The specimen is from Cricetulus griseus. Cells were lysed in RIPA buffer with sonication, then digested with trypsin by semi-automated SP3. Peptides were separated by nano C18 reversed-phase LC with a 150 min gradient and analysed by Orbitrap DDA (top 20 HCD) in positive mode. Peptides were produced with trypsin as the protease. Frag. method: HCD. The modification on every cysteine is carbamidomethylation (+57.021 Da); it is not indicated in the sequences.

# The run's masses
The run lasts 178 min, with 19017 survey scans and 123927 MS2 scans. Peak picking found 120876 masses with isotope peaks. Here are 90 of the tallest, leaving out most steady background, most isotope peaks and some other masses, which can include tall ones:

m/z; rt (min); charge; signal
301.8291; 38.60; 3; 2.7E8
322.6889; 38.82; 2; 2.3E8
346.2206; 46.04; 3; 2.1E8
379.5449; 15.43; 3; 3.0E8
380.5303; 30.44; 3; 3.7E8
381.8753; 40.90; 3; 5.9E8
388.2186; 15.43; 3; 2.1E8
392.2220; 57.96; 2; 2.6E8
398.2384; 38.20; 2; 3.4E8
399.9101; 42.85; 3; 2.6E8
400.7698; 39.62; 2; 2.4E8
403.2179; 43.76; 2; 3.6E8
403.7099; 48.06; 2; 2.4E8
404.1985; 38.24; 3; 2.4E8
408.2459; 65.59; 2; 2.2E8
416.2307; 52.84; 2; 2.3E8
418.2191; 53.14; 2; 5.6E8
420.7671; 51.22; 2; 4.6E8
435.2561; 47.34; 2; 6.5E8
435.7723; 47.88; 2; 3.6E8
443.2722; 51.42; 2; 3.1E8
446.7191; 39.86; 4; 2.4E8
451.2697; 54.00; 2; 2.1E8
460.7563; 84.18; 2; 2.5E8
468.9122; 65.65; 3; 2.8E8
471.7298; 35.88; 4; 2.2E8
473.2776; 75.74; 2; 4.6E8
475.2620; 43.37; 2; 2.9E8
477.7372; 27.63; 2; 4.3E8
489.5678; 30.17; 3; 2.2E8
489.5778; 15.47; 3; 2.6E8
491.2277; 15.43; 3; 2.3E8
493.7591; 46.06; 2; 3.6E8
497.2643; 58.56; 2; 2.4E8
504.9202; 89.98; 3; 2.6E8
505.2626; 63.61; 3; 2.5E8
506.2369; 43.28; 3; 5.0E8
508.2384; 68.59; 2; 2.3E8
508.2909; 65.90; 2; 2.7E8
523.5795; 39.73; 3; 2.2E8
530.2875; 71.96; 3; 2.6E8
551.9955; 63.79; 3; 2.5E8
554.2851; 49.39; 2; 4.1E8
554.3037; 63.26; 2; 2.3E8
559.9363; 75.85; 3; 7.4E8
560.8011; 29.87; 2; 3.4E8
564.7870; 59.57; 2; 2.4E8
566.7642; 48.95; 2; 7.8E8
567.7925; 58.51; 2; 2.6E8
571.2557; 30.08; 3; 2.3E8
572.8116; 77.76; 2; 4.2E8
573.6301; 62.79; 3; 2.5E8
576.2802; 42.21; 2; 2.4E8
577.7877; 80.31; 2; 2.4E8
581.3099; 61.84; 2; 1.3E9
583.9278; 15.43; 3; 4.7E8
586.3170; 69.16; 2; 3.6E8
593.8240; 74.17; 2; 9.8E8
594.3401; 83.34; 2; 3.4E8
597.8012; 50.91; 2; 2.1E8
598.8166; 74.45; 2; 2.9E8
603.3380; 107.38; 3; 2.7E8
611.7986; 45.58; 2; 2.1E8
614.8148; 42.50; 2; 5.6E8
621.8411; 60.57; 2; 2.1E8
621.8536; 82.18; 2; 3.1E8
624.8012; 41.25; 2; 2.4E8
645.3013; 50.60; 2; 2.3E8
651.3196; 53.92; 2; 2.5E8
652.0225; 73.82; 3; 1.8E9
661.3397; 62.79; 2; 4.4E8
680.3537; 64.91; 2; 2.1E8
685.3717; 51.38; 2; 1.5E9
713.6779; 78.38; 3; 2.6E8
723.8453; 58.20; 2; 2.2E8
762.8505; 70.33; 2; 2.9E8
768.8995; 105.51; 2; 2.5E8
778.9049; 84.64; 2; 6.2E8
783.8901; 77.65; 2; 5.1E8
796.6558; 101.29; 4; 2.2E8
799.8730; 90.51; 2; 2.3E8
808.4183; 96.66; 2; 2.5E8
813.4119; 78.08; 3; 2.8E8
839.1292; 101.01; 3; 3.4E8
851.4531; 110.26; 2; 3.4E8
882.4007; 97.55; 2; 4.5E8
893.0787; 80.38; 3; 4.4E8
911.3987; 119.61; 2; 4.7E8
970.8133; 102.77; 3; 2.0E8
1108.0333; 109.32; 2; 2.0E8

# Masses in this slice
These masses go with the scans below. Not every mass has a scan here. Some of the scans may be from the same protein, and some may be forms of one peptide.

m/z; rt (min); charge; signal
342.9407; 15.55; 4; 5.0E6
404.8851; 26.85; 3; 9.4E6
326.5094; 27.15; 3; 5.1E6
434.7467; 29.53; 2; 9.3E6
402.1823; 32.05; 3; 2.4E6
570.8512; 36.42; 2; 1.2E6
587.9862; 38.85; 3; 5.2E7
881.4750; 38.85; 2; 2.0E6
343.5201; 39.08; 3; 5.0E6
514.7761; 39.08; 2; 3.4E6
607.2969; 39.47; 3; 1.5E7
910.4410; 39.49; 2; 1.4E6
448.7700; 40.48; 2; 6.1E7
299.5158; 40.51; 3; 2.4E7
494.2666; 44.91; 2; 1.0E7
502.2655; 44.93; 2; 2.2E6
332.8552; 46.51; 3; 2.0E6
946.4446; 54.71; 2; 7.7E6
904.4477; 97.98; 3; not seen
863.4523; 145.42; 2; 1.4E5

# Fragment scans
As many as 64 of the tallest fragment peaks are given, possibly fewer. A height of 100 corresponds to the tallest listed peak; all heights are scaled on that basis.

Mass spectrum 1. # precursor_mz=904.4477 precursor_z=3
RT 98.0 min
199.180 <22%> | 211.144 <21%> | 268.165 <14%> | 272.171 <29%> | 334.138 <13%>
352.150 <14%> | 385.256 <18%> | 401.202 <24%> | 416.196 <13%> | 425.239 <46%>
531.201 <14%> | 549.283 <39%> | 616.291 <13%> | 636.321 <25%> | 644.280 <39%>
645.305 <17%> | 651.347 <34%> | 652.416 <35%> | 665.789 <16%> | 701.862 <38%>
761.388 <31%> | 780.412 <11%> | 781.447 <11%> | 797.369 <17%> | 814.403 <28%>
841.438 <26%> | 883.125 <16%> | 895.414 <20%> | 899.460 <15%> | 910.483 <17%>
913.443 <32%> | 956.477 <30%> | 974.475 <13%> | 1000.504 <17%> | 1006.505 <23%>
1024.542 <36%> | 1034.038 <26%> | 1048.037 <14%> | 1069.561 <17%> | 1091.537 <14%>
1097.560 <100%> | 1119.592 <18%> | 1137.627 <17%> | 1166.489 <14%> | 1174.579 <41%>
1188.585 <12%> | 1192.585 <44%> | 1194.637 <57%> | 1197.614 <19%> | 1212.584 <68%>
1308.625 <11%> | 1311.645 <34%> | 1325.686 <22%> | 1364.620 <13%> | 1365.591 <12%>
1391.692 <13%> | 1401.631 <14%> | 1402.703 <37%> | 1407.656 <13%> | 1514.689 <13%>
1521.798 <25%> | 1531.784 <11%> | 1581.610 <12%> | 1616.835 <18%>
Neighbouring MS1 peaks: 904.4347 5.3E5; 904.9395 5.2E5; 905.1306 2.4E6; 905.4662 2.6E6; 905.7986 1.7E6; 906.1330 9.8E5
Peak labels: none
Peptide: none found

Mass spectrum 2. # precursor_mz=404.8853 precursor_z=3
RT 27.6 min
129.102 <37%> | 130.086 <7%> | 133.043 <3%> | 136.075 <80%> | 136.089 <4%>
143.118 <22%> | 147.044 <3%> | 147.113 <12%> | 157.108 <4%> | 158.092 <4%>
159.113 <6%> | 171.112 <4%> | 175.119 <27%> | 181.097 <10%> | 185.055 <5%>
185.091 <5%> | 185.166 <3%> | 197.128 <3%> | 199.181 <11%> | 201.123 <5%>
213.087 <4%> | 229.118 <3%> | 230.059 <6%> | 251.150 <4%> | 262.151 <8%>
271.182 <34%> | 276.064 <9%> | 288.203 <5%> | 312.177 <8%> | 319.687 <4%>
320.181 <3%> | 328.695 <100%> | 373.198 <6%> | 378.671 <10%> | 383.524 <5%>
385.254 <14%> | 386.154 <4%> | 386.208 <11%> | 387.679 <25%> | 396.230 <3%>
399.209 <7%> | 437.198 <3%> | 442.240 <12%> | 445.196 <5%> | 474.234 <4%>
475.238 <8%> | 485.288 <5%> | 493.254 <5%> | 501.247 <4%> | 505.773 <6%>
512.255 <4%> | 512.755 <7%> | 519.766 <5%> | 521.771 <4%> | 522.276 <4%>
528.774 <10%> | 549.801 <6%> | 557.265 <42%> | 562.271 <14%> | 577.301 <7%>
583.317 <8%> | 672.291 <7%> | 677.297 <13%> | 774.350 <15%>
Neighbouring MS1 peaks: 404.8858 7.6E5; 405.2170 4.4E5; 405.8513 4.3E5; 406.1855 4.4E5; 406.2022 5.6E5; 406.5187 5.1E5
Peak labels:
175.119,y1
288.203,y2
385.254,y3
271.182,y4^2
328.695,y5^2
386.208,y6^2
528.774,y9^2
442.240,b4
557.265,b5
672.291,b6
519.766,b9^2
157.108,y1-H2O
158.092,y1-NH3
319.687,y5-H2O^2
320.181,y5-NH3^2
399.209,precursor-NH3^3
Peptide: RGLDDDRPLR
Certainty: 99%
Probably mixed in: YCDPDSYHR [z=3] - y2 312.177, y3 475.238, y4 562.271, y5 677.297, y6 774.350

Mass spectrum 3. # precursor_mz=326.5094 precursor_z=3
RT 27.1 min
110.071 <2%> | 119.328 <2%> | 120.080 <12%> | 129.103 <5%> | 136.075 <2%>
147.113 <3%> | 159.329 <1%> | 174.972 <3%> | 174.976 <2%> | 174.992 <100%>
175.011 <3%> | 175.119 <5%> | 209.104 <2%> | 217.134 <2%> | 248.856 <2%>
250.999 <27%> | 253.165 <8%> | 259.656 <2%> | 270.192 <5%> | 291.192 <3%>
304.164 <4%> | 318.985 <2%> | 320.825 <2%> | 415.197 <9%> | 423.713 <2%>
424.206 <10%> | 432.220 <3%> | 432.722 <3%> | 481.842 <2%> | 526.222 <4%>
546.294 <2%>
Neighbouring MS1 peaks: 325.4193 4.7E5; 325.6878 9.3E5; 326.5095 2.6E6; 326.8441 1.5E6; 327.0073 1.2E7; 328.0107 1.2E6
Peak labels:
175.119,y1
304.164,y2
432.220,y3
432.722,y6^2
270.192,b2
546.294,b4
415.197,y3-NH3
423.713,y6-H2O^2
424.206,y6-NH3^2
253.165,b2-NH3
120.080,imm(F)
Peptide: LRFEQER
Certainty: 99%

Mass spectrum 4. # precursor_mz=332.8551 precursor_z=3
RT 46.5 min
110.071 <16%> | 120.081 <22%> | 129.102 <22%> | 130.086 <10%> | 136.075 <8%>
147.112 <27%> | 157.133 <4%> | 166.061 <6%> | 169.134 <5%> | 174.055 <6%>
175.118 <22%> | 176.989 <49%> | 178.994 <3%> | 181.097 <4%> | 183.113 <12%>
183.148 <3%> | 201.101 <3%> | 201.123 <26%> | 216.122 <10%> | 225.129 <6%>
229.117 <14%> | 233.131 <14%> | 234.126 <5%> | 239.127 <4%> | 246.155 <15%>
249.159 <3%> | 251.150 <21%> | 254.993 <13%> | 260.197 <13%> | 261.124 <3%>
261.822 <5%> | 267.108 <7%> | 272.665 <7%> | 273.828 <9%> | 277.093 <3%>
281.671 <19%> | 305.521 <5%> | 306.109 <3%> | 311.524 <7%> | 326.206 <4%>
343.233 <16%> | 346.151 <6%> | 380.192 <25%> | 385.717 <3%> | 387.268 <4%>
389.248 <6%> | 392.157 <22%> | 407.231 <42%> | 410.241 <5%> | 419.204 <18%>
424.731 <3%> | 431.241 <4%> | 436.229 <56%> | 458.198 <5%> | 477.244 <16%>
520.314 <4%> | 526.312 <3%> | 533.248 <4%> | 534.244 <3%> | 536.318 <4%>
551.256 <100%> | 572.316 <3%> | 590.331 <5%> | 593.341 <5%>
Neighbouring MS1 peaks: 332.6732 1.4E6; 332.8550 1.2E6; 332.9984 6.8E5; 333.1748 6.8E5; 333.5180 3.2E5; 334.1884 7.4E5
Peak labels:
147.112,y1
260.197,y2
407.231,y3
520.314,y4
251.150,b2
380.192,b3
477.244,b4
239.127,b4^2
590.331,b5
129.102,y1-H2O
130.086,y1-NH3
343.233,y3-CH4SO
572.316,b5-H2O
311.524,precursor-CH4SO^3
110.071,imm(H)
Peptide: IHEPIM(+15.99)LK
Certainty: 99%

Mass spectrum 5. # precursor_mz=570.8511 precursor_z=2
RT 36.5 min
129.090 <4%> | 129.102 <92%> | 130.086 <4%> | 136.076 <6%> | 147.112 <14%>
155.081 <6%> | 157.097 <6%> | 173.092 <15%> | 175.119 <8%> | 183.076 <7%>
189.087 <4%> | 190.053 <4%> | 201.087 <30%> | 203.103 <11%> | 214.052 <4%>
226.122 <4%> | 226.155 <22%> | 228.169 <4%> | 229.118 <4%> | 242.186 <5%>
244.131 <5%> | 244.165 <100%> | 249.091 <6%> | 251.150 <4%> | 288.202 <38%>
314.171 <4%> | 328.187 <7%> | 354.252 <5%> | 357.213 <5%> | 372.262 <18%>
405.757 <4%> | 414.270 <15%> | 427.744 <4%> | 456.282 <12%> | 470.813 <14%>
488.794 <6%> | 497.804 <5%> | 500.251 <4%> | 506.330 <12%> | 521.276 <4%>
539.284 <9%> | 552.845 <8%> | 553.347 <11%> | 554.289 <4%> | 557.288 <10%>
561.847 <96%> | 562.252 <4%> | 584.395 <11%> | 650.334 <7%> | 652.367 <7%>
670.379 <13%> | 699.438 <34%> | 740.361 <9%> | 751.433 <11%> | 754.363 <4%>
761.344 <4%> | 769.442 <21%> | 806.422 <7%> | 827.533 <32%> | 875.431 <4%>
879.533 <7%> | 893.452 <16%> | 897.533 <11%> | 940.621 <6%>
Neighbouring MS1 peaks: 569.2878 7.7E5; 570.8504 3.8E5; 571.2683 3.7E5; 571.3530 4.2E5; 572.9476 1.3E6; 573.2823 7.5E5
Peak labels:
147.112,y1
244.165,y2
372.262,y3
699.438,y6
827.533,y7
414.270,y7^2
940.621,y8
470.813,y8^2
506.330,y9^2
201.087,b2
314.171,b3
557.288,b5
670.379,b6
769.442,b7
897.533,b8
497.804,b9^2
129.102,y1-H2O
130.086,y1-NH3
226.155,y2-H2O
354.252,y3-H2O
405.757,y7-NH3^2
183.076,b2-H2O
539.284,b5-H2O
652.367,b6-H2O
751.433,b7-H2O
879.533,b8-H2O
488.794,b9-H2O^2
173.092,a2
561.847,precursor-H2O^2
228.169,VK internal
229.118,DL internal
242.186,IK internal
328.187,DLV internal
357.213,IKD internal
456.282,KDLV internal
Peptide: EAIKDLVKPK
Certainty: 50%
Competing matches: EAIKDIVKPK (confidence 50%)

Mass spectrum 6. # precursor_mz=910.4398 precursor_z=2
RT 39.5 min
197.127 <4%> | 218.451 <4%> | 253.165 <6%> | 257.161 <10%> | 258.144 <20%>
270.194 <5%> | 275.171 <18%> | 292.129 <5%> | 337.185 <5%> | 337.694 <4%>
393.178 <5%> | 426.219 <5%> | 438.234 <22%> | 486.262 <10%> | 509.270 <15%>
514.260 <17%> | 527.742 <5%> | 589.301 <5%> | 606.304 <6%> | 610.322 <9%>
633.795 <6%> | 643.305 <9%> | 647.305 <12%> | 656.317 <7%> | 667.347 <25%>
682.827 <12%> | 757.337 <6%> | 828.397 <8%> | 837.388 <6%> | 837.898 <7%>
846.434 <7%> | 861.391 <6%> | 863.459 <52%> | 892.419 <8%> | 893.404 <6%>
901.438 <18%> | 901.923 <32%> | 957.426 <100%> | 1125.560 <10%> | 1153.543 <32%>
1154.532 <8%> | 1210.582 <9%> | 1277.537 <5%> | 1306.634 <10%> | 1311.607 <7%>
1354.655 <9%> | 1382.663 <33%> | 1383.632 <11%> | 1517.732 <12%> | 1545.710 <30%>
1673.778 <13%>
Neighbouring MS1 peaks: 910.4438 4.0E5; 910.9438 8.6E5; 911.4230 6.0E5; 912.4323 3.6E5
Peak labels:
275.171,y2
438.234,y3
509.270,y4
610.322,y5
667.347,y6
863.459,y8
589.301,y11^2
1306.634,y12
270.194,b2
514.260,b4
643.305,b5
757.337,b6
828.397,b7
957.426,b8
527.742,b9^2
1153.543,b10
1210.582,b11
1311.607,b12
656.317,b12^2
1382.663,b13
1545.710,b14
1673.778,b15
837.388,b15^2
257.161,y2-H2O
258.144,y2-NH3
846.434,y8-NH3
253.165,b2-NH3
647.305,b12-H2O^2
682.827,b13-H2O^2
1125.560,a10
1354.655,a13
901.438,precursor-H2O^2
901.923,precursor-NH3^2
197.127,PV internal
292.129,YQ internal
393.178,GTAY internal
Peptide: LREDENAEPVGTAYQK
Certainty: 99%

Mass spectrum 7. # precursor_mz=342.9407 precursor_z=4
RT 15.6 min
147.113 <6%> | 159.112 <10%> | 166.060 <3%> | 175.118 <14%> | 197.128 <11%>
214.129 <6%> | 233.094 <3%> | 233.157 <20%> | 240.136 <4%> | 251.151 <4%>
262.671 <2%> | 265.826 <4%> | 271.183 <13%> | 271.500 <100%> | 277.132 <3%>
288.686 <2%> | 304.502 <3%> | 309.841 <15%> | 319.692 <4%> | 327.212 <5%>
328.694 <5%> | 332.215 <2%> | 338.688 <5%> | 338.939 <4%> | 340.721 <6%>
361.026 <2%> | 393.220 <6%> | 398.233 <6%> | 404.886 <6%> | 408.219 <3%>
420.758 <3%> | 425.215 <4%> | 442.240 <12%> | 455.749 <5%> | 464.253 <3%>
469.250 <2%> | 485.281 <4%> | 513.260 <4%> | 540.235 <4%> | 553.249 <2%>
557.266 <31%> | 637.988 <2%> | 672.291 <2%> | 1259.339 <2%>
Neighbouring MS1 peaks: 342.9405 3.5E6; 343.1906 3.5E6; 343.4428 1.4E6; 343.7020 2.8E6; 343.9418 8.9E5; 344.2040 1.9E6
Relative to scan 2, the neutral mass is about 156.10 Da heavier. Recurring here: scan 2's b4, b5, b6 and y1. Moved by the same mass, divided by the ion's charge: scan 2's y6^2 to 464.253 (y7^2 here).
Peak labels:
175.118,y1
271.183,y4^2
233.157,y5^3
271.500,y6^3
464.253,y7^2
309.841,y7^3
404.886,y10^3
214.129,b2
327.212,b3
442.240,b4
557.266,b5
672.291,b6
262.671,y4-NH3^2
340.721,y5-NH3^2
398.233,y6-NH3^2
455.749,y7-NH3^2
513.260,y8-NH3^2
425.215,b4-NH3
540.235,b5-NH3
338.688,precursor-NH3^4
338.939,precursor-NH3^4 13C
Peptide: RGLDDDRPLRR
Certainty: 99%

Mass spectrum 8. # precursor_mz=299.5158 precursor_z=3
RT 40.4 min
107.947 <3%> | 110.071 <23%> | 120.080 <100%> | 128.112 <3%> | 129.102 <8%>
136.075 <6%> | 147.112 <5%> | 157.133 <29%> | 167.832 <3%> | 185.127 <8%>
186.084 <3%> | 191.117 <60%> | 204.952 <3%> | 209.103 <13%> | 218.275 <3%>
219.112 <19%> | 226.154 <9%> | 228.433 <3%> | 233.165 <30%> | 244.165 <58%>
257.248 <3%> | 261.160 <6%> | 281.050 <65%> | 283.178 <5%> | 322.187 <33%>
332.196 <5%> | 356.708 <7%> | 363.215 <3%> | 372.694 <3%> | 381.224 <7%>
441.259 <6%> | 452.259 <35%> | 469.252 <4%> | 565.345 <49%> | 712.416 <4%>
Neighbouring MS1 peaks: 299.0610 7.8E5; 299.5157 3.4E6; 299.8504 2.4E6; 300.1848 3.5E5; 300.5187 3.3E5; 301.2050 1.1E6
Peak labels:
147.112,y1
244.165,y2
381.224,y3
191.117,y3^2
452.259,y4
565.345,y5
283.178,y5^2
712.416,y6
356.708,y6^2
185.127,b2
332.196,b3
129.102,y1-H2O
226.154,y2-H2O
363.215,y3-H2O
157.133,a2
209.103,AH internal
219.112,AF internal
233.165,FI-CO internal
261.160,FI internal
322.187,IAH internal
469.252,FIAH internal
110.071,imm(H)
120.080,imm(F)
Peptide: LAFIAHPK
Certainty: 99%

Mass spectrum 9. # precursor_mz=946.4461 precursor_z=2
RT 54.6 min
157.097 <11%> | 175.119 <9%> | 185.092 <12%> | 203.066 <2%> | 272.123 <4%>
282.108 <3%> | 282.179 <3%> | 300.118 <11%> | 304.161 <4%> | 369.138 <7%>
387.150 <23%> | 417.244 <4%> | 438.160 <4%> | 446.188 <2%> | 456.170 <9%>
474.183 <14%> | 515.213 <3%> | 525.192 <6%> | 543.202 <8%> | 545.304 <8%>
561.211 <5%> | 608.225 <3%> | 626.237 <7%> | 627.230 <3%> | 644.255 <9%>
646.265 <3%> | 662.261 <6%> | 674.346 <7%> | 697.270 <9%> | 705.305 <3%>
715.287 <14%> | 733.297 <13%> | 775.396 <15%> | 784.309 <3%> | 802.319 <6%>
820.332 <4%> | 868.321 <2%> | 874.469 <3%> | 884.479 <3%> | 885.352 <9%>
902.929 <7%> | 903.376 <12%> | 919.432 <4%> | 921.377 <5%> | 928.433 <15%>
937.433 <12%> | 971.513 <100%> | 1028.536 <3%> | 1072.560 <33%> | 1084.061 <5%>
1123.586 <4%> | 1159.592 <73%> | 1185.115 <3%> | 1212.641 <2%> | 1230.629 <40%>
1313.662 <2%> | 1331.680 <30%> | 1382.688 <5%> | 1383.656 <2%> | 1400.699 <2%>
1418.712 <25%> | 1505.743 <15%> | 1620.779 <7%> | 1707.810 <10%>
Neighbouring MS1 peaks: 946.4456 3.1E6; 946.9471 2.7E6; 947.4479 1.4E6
Peak labels:
175.119,y1
304.161,y2
417.244,y3
545.304,y4
674.346,y5
775.396,y6
874.469,y7
971.513,y8
1072.560,y9
1159.592,y10
1230.629,y11
1331.680,y12
1418.712,y13
1505.743,y14
1620.779,y15
1707.810,y16
902.929,y17^2
185.092,b2
272.123,b3
387.150,b4
474.183,b5
561.211,b6
662.261,b7
733.297,b8
820.332,b9
921.377,b10
1313.662,y12-H2O
1400.699,y13-H2O
369.138,b4-H2O
456.170,b5-H2O
543.202,b6-H2O
644.255,b7-H2O
715.287,b8-H2O
802.319,b9-H2O
903.376,b10-H2O
157.097,a2
446.188,a5
705.305,a8
937.433,precursor-H2O^2
203.066,SD internal
282.108,PSD-H2O internal
300.118,PSD internal
Peptide: SPSDSSTASTPVTEQIER
Certainty: 99%

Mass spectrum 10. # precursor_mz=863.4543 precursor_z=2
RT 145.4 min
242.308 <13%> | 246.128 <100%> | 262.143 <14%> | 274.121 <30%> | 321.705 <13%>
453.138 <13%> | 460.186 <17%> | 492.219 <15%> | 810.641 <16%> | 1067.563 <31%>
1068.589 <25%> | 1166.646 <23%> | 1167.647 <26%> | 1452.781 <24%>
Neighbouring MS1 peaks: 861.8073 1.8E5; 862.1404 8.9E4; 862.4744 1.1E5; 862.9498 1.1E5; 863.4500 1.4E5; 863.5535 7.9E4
Peak labels:
262.143,y2
1067.563,y9
1166.646,y10
274.121,b2
460.186,b4
246.128,a2
1167.647,y10 13C
Peptide: CIADVVSLFITIMDK at M+1
Certainty: 90%

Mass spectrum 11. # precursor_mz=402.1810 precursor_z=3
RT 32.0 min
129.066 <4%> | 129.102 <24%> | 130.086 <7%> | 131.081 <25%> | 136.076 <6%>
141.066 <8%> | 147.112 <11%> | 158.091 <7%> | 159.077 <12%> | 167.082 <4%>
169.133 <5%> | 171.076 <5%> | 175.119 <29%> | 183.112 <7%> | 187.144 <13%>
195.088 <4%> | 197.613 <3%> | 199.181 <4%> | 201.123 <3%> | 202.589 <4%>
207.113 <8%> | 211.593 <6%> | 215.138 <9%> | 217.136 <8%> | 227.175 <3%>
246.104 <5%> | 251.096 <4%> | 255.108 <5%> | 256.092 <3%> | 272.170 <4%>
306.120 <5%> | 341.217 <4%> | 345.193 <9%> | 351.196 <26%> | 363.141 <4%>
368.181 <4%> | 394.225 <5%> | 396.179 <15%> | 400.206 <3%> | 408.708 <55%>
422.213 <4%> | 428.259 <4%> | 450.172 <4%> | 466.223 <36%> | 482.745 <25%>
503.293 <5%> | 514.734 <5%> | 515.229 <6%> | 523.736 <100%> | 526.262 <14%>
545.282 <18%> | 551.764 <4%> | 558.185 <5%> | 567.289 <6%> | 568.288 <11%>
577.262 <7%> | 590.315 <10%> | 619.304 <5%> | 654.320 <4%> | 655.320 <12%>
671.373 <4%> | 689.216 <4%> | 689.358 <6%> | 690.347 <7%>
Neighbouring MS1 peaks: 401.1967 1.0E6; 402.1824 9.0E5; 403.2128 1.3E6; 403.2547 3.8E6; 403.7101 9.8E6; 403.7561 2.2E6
Peak labels:
175.119,y1
545.282,y4
351.196,y5^2
408.708,y6^2
466.223,y7^2
523.736,y8^2
159.077,b2
158.091,y1-NH3
514.734,y8-H2O^2
141.066,b2-H2O
256.092,b3-H2O
131.081,a2
396.179,precursor-H2O^3
Peptide: GTDDDRPSWR
Certainty: 99%

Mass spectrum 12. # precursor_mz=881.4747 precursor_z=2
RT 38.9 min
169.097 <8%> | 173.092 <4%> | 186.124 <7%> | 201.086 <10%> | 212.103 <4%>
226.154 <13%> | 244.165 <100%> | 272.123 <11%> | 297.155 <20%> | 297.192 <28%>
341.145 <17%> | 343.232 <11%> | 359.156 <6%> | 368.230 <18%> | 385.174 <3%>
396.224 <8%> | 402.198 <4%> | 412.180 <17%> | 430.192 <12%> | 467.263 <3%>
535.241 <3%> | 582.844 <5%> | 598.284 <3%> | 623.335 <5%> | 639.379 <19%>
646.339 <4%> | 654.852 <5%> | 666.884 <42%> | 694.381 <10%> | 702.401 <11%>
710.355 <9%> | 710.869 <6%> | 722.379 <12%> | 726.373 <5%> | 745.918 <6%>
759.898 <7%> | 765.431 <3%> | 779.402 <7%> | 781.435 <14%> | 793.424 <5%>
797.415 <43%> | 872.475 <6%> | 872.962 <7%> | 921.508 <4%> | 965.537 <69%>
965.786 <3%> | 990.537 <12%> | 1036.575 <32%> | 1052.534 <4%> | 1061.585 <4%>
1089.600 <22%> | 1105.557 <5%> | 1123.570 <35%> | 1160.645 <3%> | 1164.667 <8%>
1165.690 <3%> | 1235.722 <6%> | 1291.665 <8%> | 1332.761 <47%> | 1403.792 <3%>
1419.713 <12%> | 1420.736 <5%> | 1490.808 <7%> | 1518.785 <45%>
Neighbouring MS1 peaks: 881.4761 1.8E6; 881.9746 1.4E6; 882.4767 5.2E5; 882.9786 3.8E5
Peak labels:
244.165,y2
343.232,y3
639.379,y6
965.537,y10
1036.575,y11
1164.667,y12
582.844,y12^2
1332.761,y14
666.884,y14^2
1403.792,y15
702.401,y15^2
745.918,y16^2
781.435,y17^2
201.086,b2
272.123,b3
359.156,b4
430.192,b5
598.284,b7
726.373,b8
797.415,b9
1052.534,b12
1123.570,b13
1291.665,b15
646.339,b15^2
1419.713,b16
710.355,b16^2
1518.785,b17
759.898,b17^2
226.154,y2-H2O
341.145,b4-H2O
412.180,b5-H2O
779.402,b9-H2O
1105.557,b13-H2O
173.092,a2
402.198,a5
872.475,precursor-H2O^2
872.962,precursor-NH3^2
169.097,AP internal
297.155,PAQ internal
297.192,PAK internal
368.230,APAK internal
396.224,PAQV internal
Peptide: AEASAPAKAPASAPAQVPK
Certainty: 99%

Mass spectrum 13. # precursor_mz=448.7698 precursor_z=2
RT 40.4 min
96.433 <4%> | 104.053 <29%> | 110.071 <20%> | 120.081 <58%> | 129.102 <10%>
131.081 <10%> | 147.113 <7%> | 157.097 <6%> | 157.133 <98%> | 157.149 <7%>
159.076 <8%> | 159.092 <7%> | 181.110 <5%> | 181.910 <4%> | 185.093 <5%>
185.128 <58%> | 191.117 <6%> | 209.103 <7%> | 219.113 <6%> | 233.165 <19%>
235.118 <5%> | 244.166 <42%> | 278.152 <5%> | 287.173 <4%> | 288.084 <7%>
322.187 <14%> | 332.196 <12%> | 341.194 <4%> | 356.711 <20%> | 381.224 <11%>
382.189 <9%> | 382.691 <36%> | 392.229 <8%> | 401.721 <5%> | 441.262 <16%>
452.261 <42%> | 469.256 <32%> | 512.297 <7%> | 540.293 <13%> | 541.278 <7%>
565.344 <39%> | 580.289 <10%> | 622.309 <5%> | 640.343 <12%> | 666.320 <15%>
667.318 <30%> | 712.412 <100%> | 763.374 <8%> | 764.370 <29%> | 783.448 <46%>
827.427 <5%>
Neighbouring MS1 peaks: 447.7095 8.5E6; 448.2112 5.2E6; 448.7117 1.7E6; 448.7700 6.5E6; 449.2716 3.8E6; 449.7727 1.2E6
Same neutral mass as scan 8, in a different charge state and at about the same time. Shared peaks include that scan's b3, y1, y2, y3, y4, y5, y6 and y6^2.
Peak labels:
147.113,y1
244.166,y2
381.224,y3
452.261,y4
565.344,y5
712.412,y6
356.711,y6^2
783.448,y7
392.229,y7^2
185.128,b2
332.196,b3
129.102,y1-H2O
157.133,a2
181.110,AH-CO internal
191.117,AF-CO internal
209.103,AH internal
219.113,AF internal
235.118,HP internal
322.187,IAH internal
469.256,FIAH internal
110.071,imm(H)
120.081,imm(F)
Peptide: LAFIAHPK
Certainty: 99%

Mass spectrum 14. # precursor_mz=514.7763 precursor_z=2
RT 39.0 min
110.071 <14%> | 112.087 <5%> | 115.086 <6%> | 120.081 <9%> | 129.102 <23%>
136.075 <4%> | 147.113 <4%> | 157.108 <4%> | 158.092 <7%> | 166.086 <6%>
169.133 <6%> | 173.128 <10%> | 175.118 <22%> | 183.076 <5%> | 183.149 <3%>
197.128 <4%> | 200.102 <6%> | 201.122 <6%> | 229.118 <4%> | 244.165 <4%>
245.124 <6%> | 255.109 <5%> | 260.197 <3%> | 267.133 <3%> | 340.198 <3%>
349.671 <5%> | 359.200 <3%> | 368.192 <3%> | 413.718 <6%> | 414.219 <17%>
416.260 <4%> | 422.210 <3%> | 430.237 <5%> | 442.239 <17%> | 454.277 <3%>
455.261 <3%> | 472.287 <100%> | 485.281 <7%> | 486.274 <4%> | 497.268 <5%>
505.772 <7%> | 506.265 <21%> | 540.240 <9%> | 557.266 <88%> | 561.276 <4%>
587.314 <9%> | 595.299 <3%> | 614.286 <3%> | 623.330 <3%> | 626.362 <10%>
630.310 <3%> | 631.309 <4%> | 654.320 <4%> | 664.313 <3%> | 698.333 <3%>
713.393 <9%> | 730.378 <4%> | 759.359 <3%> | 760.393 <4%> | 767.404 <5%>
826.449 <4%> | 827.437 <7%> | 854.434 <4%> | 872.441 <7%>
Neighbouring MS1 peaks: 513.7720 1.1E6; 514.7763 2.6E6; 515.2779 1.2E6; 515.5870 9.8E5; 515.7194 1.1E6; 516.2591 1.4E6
Peak labels:
175.118,y1
472.287,y4
587.314,y5
759.359,y7
872.441,y8
442.239,b4
557.266,b5
654.320,b6
767.404,b7
854.434,b8
157.108,y1-H2O
158.092,y1-NH3
245.124,y2-NH3
454.277,y4-H2O
455.261,y4-NH3
540.240,b5-NH3
505.772,precursor-H2O^2
506.265,precursor-NH3^2
173.128,LS-CO internal
201.122,LS internal
112.087,imm(R-NH3)
Peptide: RLGDDPLSR
Certainty: 99%
Probably mixed in: QPAGPQHISPVAPSR [z=3] - y3 359.200, y4 430.237, y6 626.362, y7 713.393

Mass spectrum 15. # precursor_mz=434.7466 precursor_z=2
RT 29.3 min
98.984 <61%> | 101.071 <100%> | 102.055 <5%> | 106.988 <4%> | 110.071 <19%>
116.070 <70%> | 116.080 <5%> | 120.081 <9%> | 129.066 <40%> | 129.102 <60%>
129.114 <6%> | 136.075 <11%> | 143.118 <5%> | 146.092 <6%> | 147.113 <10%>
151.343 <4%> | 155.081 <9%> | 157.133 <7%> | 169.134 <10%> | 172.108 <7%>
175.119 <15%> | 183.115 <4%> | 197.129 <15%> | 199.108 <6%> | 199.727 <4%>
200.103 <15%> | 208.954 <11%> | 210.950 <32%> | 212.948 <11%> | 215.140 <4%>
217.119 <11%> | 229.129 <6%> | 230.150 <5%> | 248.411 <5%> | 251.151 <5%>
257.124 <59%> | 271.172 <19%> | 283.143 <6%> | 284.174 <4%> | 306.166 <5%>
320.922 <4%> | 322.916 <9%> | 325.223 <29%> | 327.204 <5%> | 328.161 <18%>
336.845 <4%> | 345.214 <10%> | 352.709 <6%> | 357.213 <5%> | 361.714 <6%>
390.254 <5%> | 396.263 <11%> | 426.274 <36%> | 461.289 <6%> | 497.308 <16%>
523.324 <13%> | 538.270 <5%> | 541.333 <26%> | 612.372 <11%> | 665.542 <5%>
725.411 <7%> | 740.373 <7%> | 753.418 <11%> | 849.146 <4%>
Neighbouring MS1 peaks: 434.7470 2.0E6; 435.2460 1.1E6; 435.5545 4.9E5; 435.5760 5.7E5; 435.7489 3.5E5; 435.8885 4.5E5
Peak labels:
116.070,y1
217.119,y2
345.214,y3
541.333,y5
271.172,y5^2
612.372,y6
129.066,b2
257.124,b3
328.161,b4
753.418,b8
199.108,y2-H2O
327.204,y3-H2O
426.274,y4-H2O
523.324,y5-H2O
361.714,y7-H2O^2
101.071,a2
229.129,a3
169.134,PV-CO internal
172.108,AQ-CO internal
197.129,PV internal
200.103,AQ internal
230.150,KT internal
325.223,PVK internal
396.263,APVK internal
Peptide: GAQAPVKTP
Certainty: 99%

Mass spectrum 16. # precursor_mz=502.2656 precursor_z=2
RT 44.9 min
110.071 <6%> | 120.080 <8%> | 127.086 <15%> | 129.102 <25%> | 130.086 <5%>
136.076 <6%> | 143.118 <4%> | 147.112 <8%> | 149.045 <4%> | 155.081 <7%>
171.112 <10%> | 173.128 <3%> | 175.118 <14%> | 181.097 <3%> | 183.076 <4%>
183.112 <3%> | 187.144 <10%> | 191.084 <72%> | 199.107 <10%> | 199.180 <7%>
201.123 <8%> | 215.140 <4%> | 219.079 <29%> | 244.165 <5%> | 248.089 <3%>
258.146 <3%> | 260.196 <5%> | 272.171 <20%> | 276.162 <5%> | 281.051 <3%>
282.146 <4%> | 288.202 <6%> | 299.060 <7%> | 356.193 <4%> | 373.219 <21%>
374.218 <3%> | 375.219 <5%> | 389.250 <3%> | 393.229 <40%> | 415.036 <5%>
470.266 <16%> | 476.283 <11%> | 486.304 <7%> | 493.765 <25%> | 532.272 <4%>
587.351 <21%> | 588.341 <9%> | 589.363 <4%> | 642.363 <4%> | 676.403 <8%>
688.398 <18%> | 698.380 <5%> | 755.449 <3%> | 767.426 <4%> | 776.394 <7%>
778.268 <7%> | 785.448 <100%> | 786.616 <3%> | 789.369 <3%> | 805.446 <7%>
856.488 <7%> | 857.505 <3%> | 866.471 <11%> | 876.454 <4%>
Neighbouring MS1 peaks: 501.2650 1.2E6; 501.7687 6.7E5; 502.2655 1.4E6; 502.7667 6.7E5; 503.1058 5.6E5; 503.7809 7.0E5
Peak labels:
175.118,y1
373.219,y3
486.304,y4
587.351,y5
688.398,y6
785.448,y7
393.229,y7^2
856.488,y8
219.079,b2
356.193,y3-NH3
155.081,b2-CH4SO
191.084,a2
470.266,precursor-CH4SO^2
171.112,PT-CO internal
181.097,PT-H2O internal
187.144,TI-CO internal
199.107,PT internal
215.140,TI internal
Peptide: M(+15.99)APTTIPTR
Certainty: 99%

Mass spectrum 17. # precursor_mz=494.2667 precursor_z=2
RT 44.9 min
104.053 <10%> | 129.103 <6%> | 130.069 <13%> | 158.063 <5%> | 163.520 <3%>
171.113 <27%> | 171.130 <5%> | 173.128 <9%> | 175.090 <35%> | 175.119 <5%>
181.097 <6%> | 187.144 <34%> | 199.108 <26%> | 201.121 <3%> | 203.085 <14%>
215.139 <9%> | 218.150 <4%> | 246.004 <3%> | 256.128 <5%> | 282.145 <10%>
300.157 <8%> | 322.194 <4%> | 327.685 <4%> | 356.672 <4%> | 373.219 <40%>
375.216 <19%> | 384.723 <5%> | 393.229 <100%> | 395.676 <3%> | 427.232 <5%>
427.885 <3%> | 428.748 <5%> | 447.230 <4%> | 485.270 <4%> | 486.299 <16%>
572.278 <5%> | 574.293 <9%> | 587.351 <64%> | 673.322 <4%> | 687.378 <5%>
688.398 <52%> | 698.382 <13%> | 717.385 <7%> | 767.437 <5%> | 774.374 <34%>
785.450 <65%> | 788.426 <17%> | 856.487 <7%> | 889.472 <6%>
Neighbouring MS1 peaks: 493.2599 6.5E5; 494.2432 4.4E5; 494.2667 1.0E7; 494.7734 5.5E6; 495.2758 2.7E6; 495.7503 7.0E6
Against scan 16, the neutral mass is about 16.00 Da lighter. Recurring here: that scan's y1, y3, y4, y5, y6, y7, y7^2 and y8. Moved by the same mass: that scan's b2 to 203.085.
Peak labels:
175.119,y1
373.219,y3
486.299,y4
587.351,y5
688.398,y6
785.450,y7
393.229,y7^2
856.487,y8
428.748,y8^2
203.085,b2
767.437,y7-H2O
175.090,a2
171.113,PT-CO internal
181.097,PT-H2O internal
187.144,TI-CO internal
199.108,PT internal
215.139,TI internal
282.145,PTT-H2O internal
300.157,PTT internal
104.053,imm(M)
Peptide: MAPTTIPTR
Certainty: 99%

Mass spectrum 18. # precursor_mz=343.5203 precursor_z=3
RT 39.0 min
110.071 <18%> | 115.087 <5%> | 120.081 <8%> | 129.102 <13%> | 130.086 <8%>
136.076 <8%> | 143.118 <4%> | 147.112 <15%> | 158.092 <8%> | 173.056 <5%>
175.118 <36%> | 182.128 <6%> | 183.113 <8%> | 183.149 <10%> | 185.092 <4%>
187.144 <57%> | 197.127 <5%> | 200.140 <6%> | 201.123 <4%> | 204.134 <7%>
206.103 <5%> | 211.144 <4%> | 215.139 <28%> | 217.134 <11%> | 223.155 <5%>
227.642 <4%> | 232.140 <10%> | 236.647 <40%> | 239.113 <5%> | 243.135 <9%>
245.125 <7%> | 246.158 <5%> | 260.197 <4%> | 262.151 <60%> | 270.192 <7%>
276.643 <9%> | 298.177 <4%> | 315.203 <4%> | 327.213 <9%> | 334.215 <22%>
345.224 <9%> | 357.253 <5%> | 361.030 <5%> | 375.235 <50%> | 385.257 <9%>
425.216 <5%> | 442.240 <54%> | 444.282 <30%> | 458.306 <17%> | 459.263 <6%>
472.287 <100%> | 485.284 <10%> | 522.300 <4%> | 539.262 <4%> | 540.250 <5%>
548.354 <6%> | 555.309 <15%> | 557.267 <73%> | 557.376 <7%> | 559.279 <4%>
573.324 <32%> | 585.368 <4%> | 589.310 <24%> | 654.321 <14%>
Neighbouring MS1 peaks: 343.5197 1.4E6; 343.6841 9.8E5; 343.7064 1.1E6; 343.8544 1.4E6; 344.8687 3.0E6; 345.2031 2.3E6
The same neutral mass as scan 14, at another charge and at about the same time. The peaks in common include that scan's b4, b5, b6, y1 and y4.
Peak labels:
175.118,y1
262.151,y2
375.235,y3
472.287,y4
236.647,y4^2
270.192,b2
327.213,b3
442.240,b4
557.267,b5
654.321,b6
158.092,y1-NH3
245.125,y2-NH3
227.642,y4-H2O^2
425.216,b4-NH3
539.262,b5-H2O
173.056,GD internal
183.113,LS-H2O internal
183.149,PL-CO internal
201.123,LS internal
211.144,PL internal
298.177,PLS internal
Peptide: RLGDDPLSR
Certainty: 99%

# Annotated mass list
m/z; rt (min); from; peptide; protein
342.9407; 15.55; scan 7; RGLDDDRPLRR; Eif3a
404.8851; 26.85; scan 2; RGLDDDRPLR; Eif3a
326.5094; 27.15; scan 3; LRFEQER; Drebrin (A0A061IAS8)
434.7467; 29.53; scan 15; GAQAPVKTP; Large ribosomal subunit protein eL29 (A0A061I857)
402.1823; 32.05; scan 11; GTDDDRPSWR; Eif3a
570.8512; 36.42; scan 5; EAIKDLVKPK (I or L uncertain); Large ribosomal subunit protein eL29 (A0A061I857)
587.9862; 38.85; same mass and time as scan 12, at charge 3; AEASAPAKAPASAPAQVPK; Large ribosomal subunit protein eL29 (A0A061I857)
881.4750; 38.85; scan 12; AEASAPAKAPASAPAQVPK; Large ribosomal subunit protein eL29 (A0A061I857)
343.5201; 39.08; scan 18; RLGDDPLSR; Eif3a
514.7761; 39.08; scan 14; RLGDDPLSR; Eif3a
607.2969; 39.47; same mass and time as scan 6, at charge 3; LREDENAEPVGTAYQK; Drebrin (A0A061IAS8)
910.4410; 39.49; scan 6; LREDENAEPVGTAYQK; Drebrin (A0A061IAS8)
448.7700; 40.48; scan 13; LAFIAHPK; Large ribosomal subunit protein eL29 (A0A061I857)
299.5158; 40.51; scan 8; LAFIAHPK; Large ribosomal subunit protein eL29 (A0A061I857)
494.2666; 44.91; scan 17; MAPTTIPTR; Drebrin (A0A061IAS8)
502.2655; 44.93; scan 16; M(+15.99)APTTIPTR; Drebrin (A0A061IAS8)
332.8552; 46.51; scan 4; IHEPIM(+15.99)LK; Eif3a
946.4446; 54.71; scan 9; SPSDSSTASTPVTEQIER; Drebrin (A0A061IAS8)
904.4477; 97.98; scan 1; not assigned; -
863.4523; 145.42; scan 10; CIADVVSLFITIMDK at M+1; Vps28

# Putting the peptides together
- Scans 2, 4, 7, 11, 14 and 18: 5 peptides of Eukaryotic translation initiation factor 3 subunit A (Eif3a, A0A8C2LEX6). These scans cover residues 46-53, 877-885, 981-990 and 1020-1030 of its 1361 residues.
- Scans 3, 6, 9, 16 and 17: 4 peptides of Drebrin (H671_3g8828, A0A061IAS8). These scans cover residues 592-607, 646-652 and 770-796 of its 1102 residues.
- Scans 5, 8, 12, 13 and 15: 4 peptides of Large ribosomal subunit protein eL29 (H671_4g12093, A0A061I857). These scans cover residues 514-523, 540-547 and 573-600 of its 600 residues.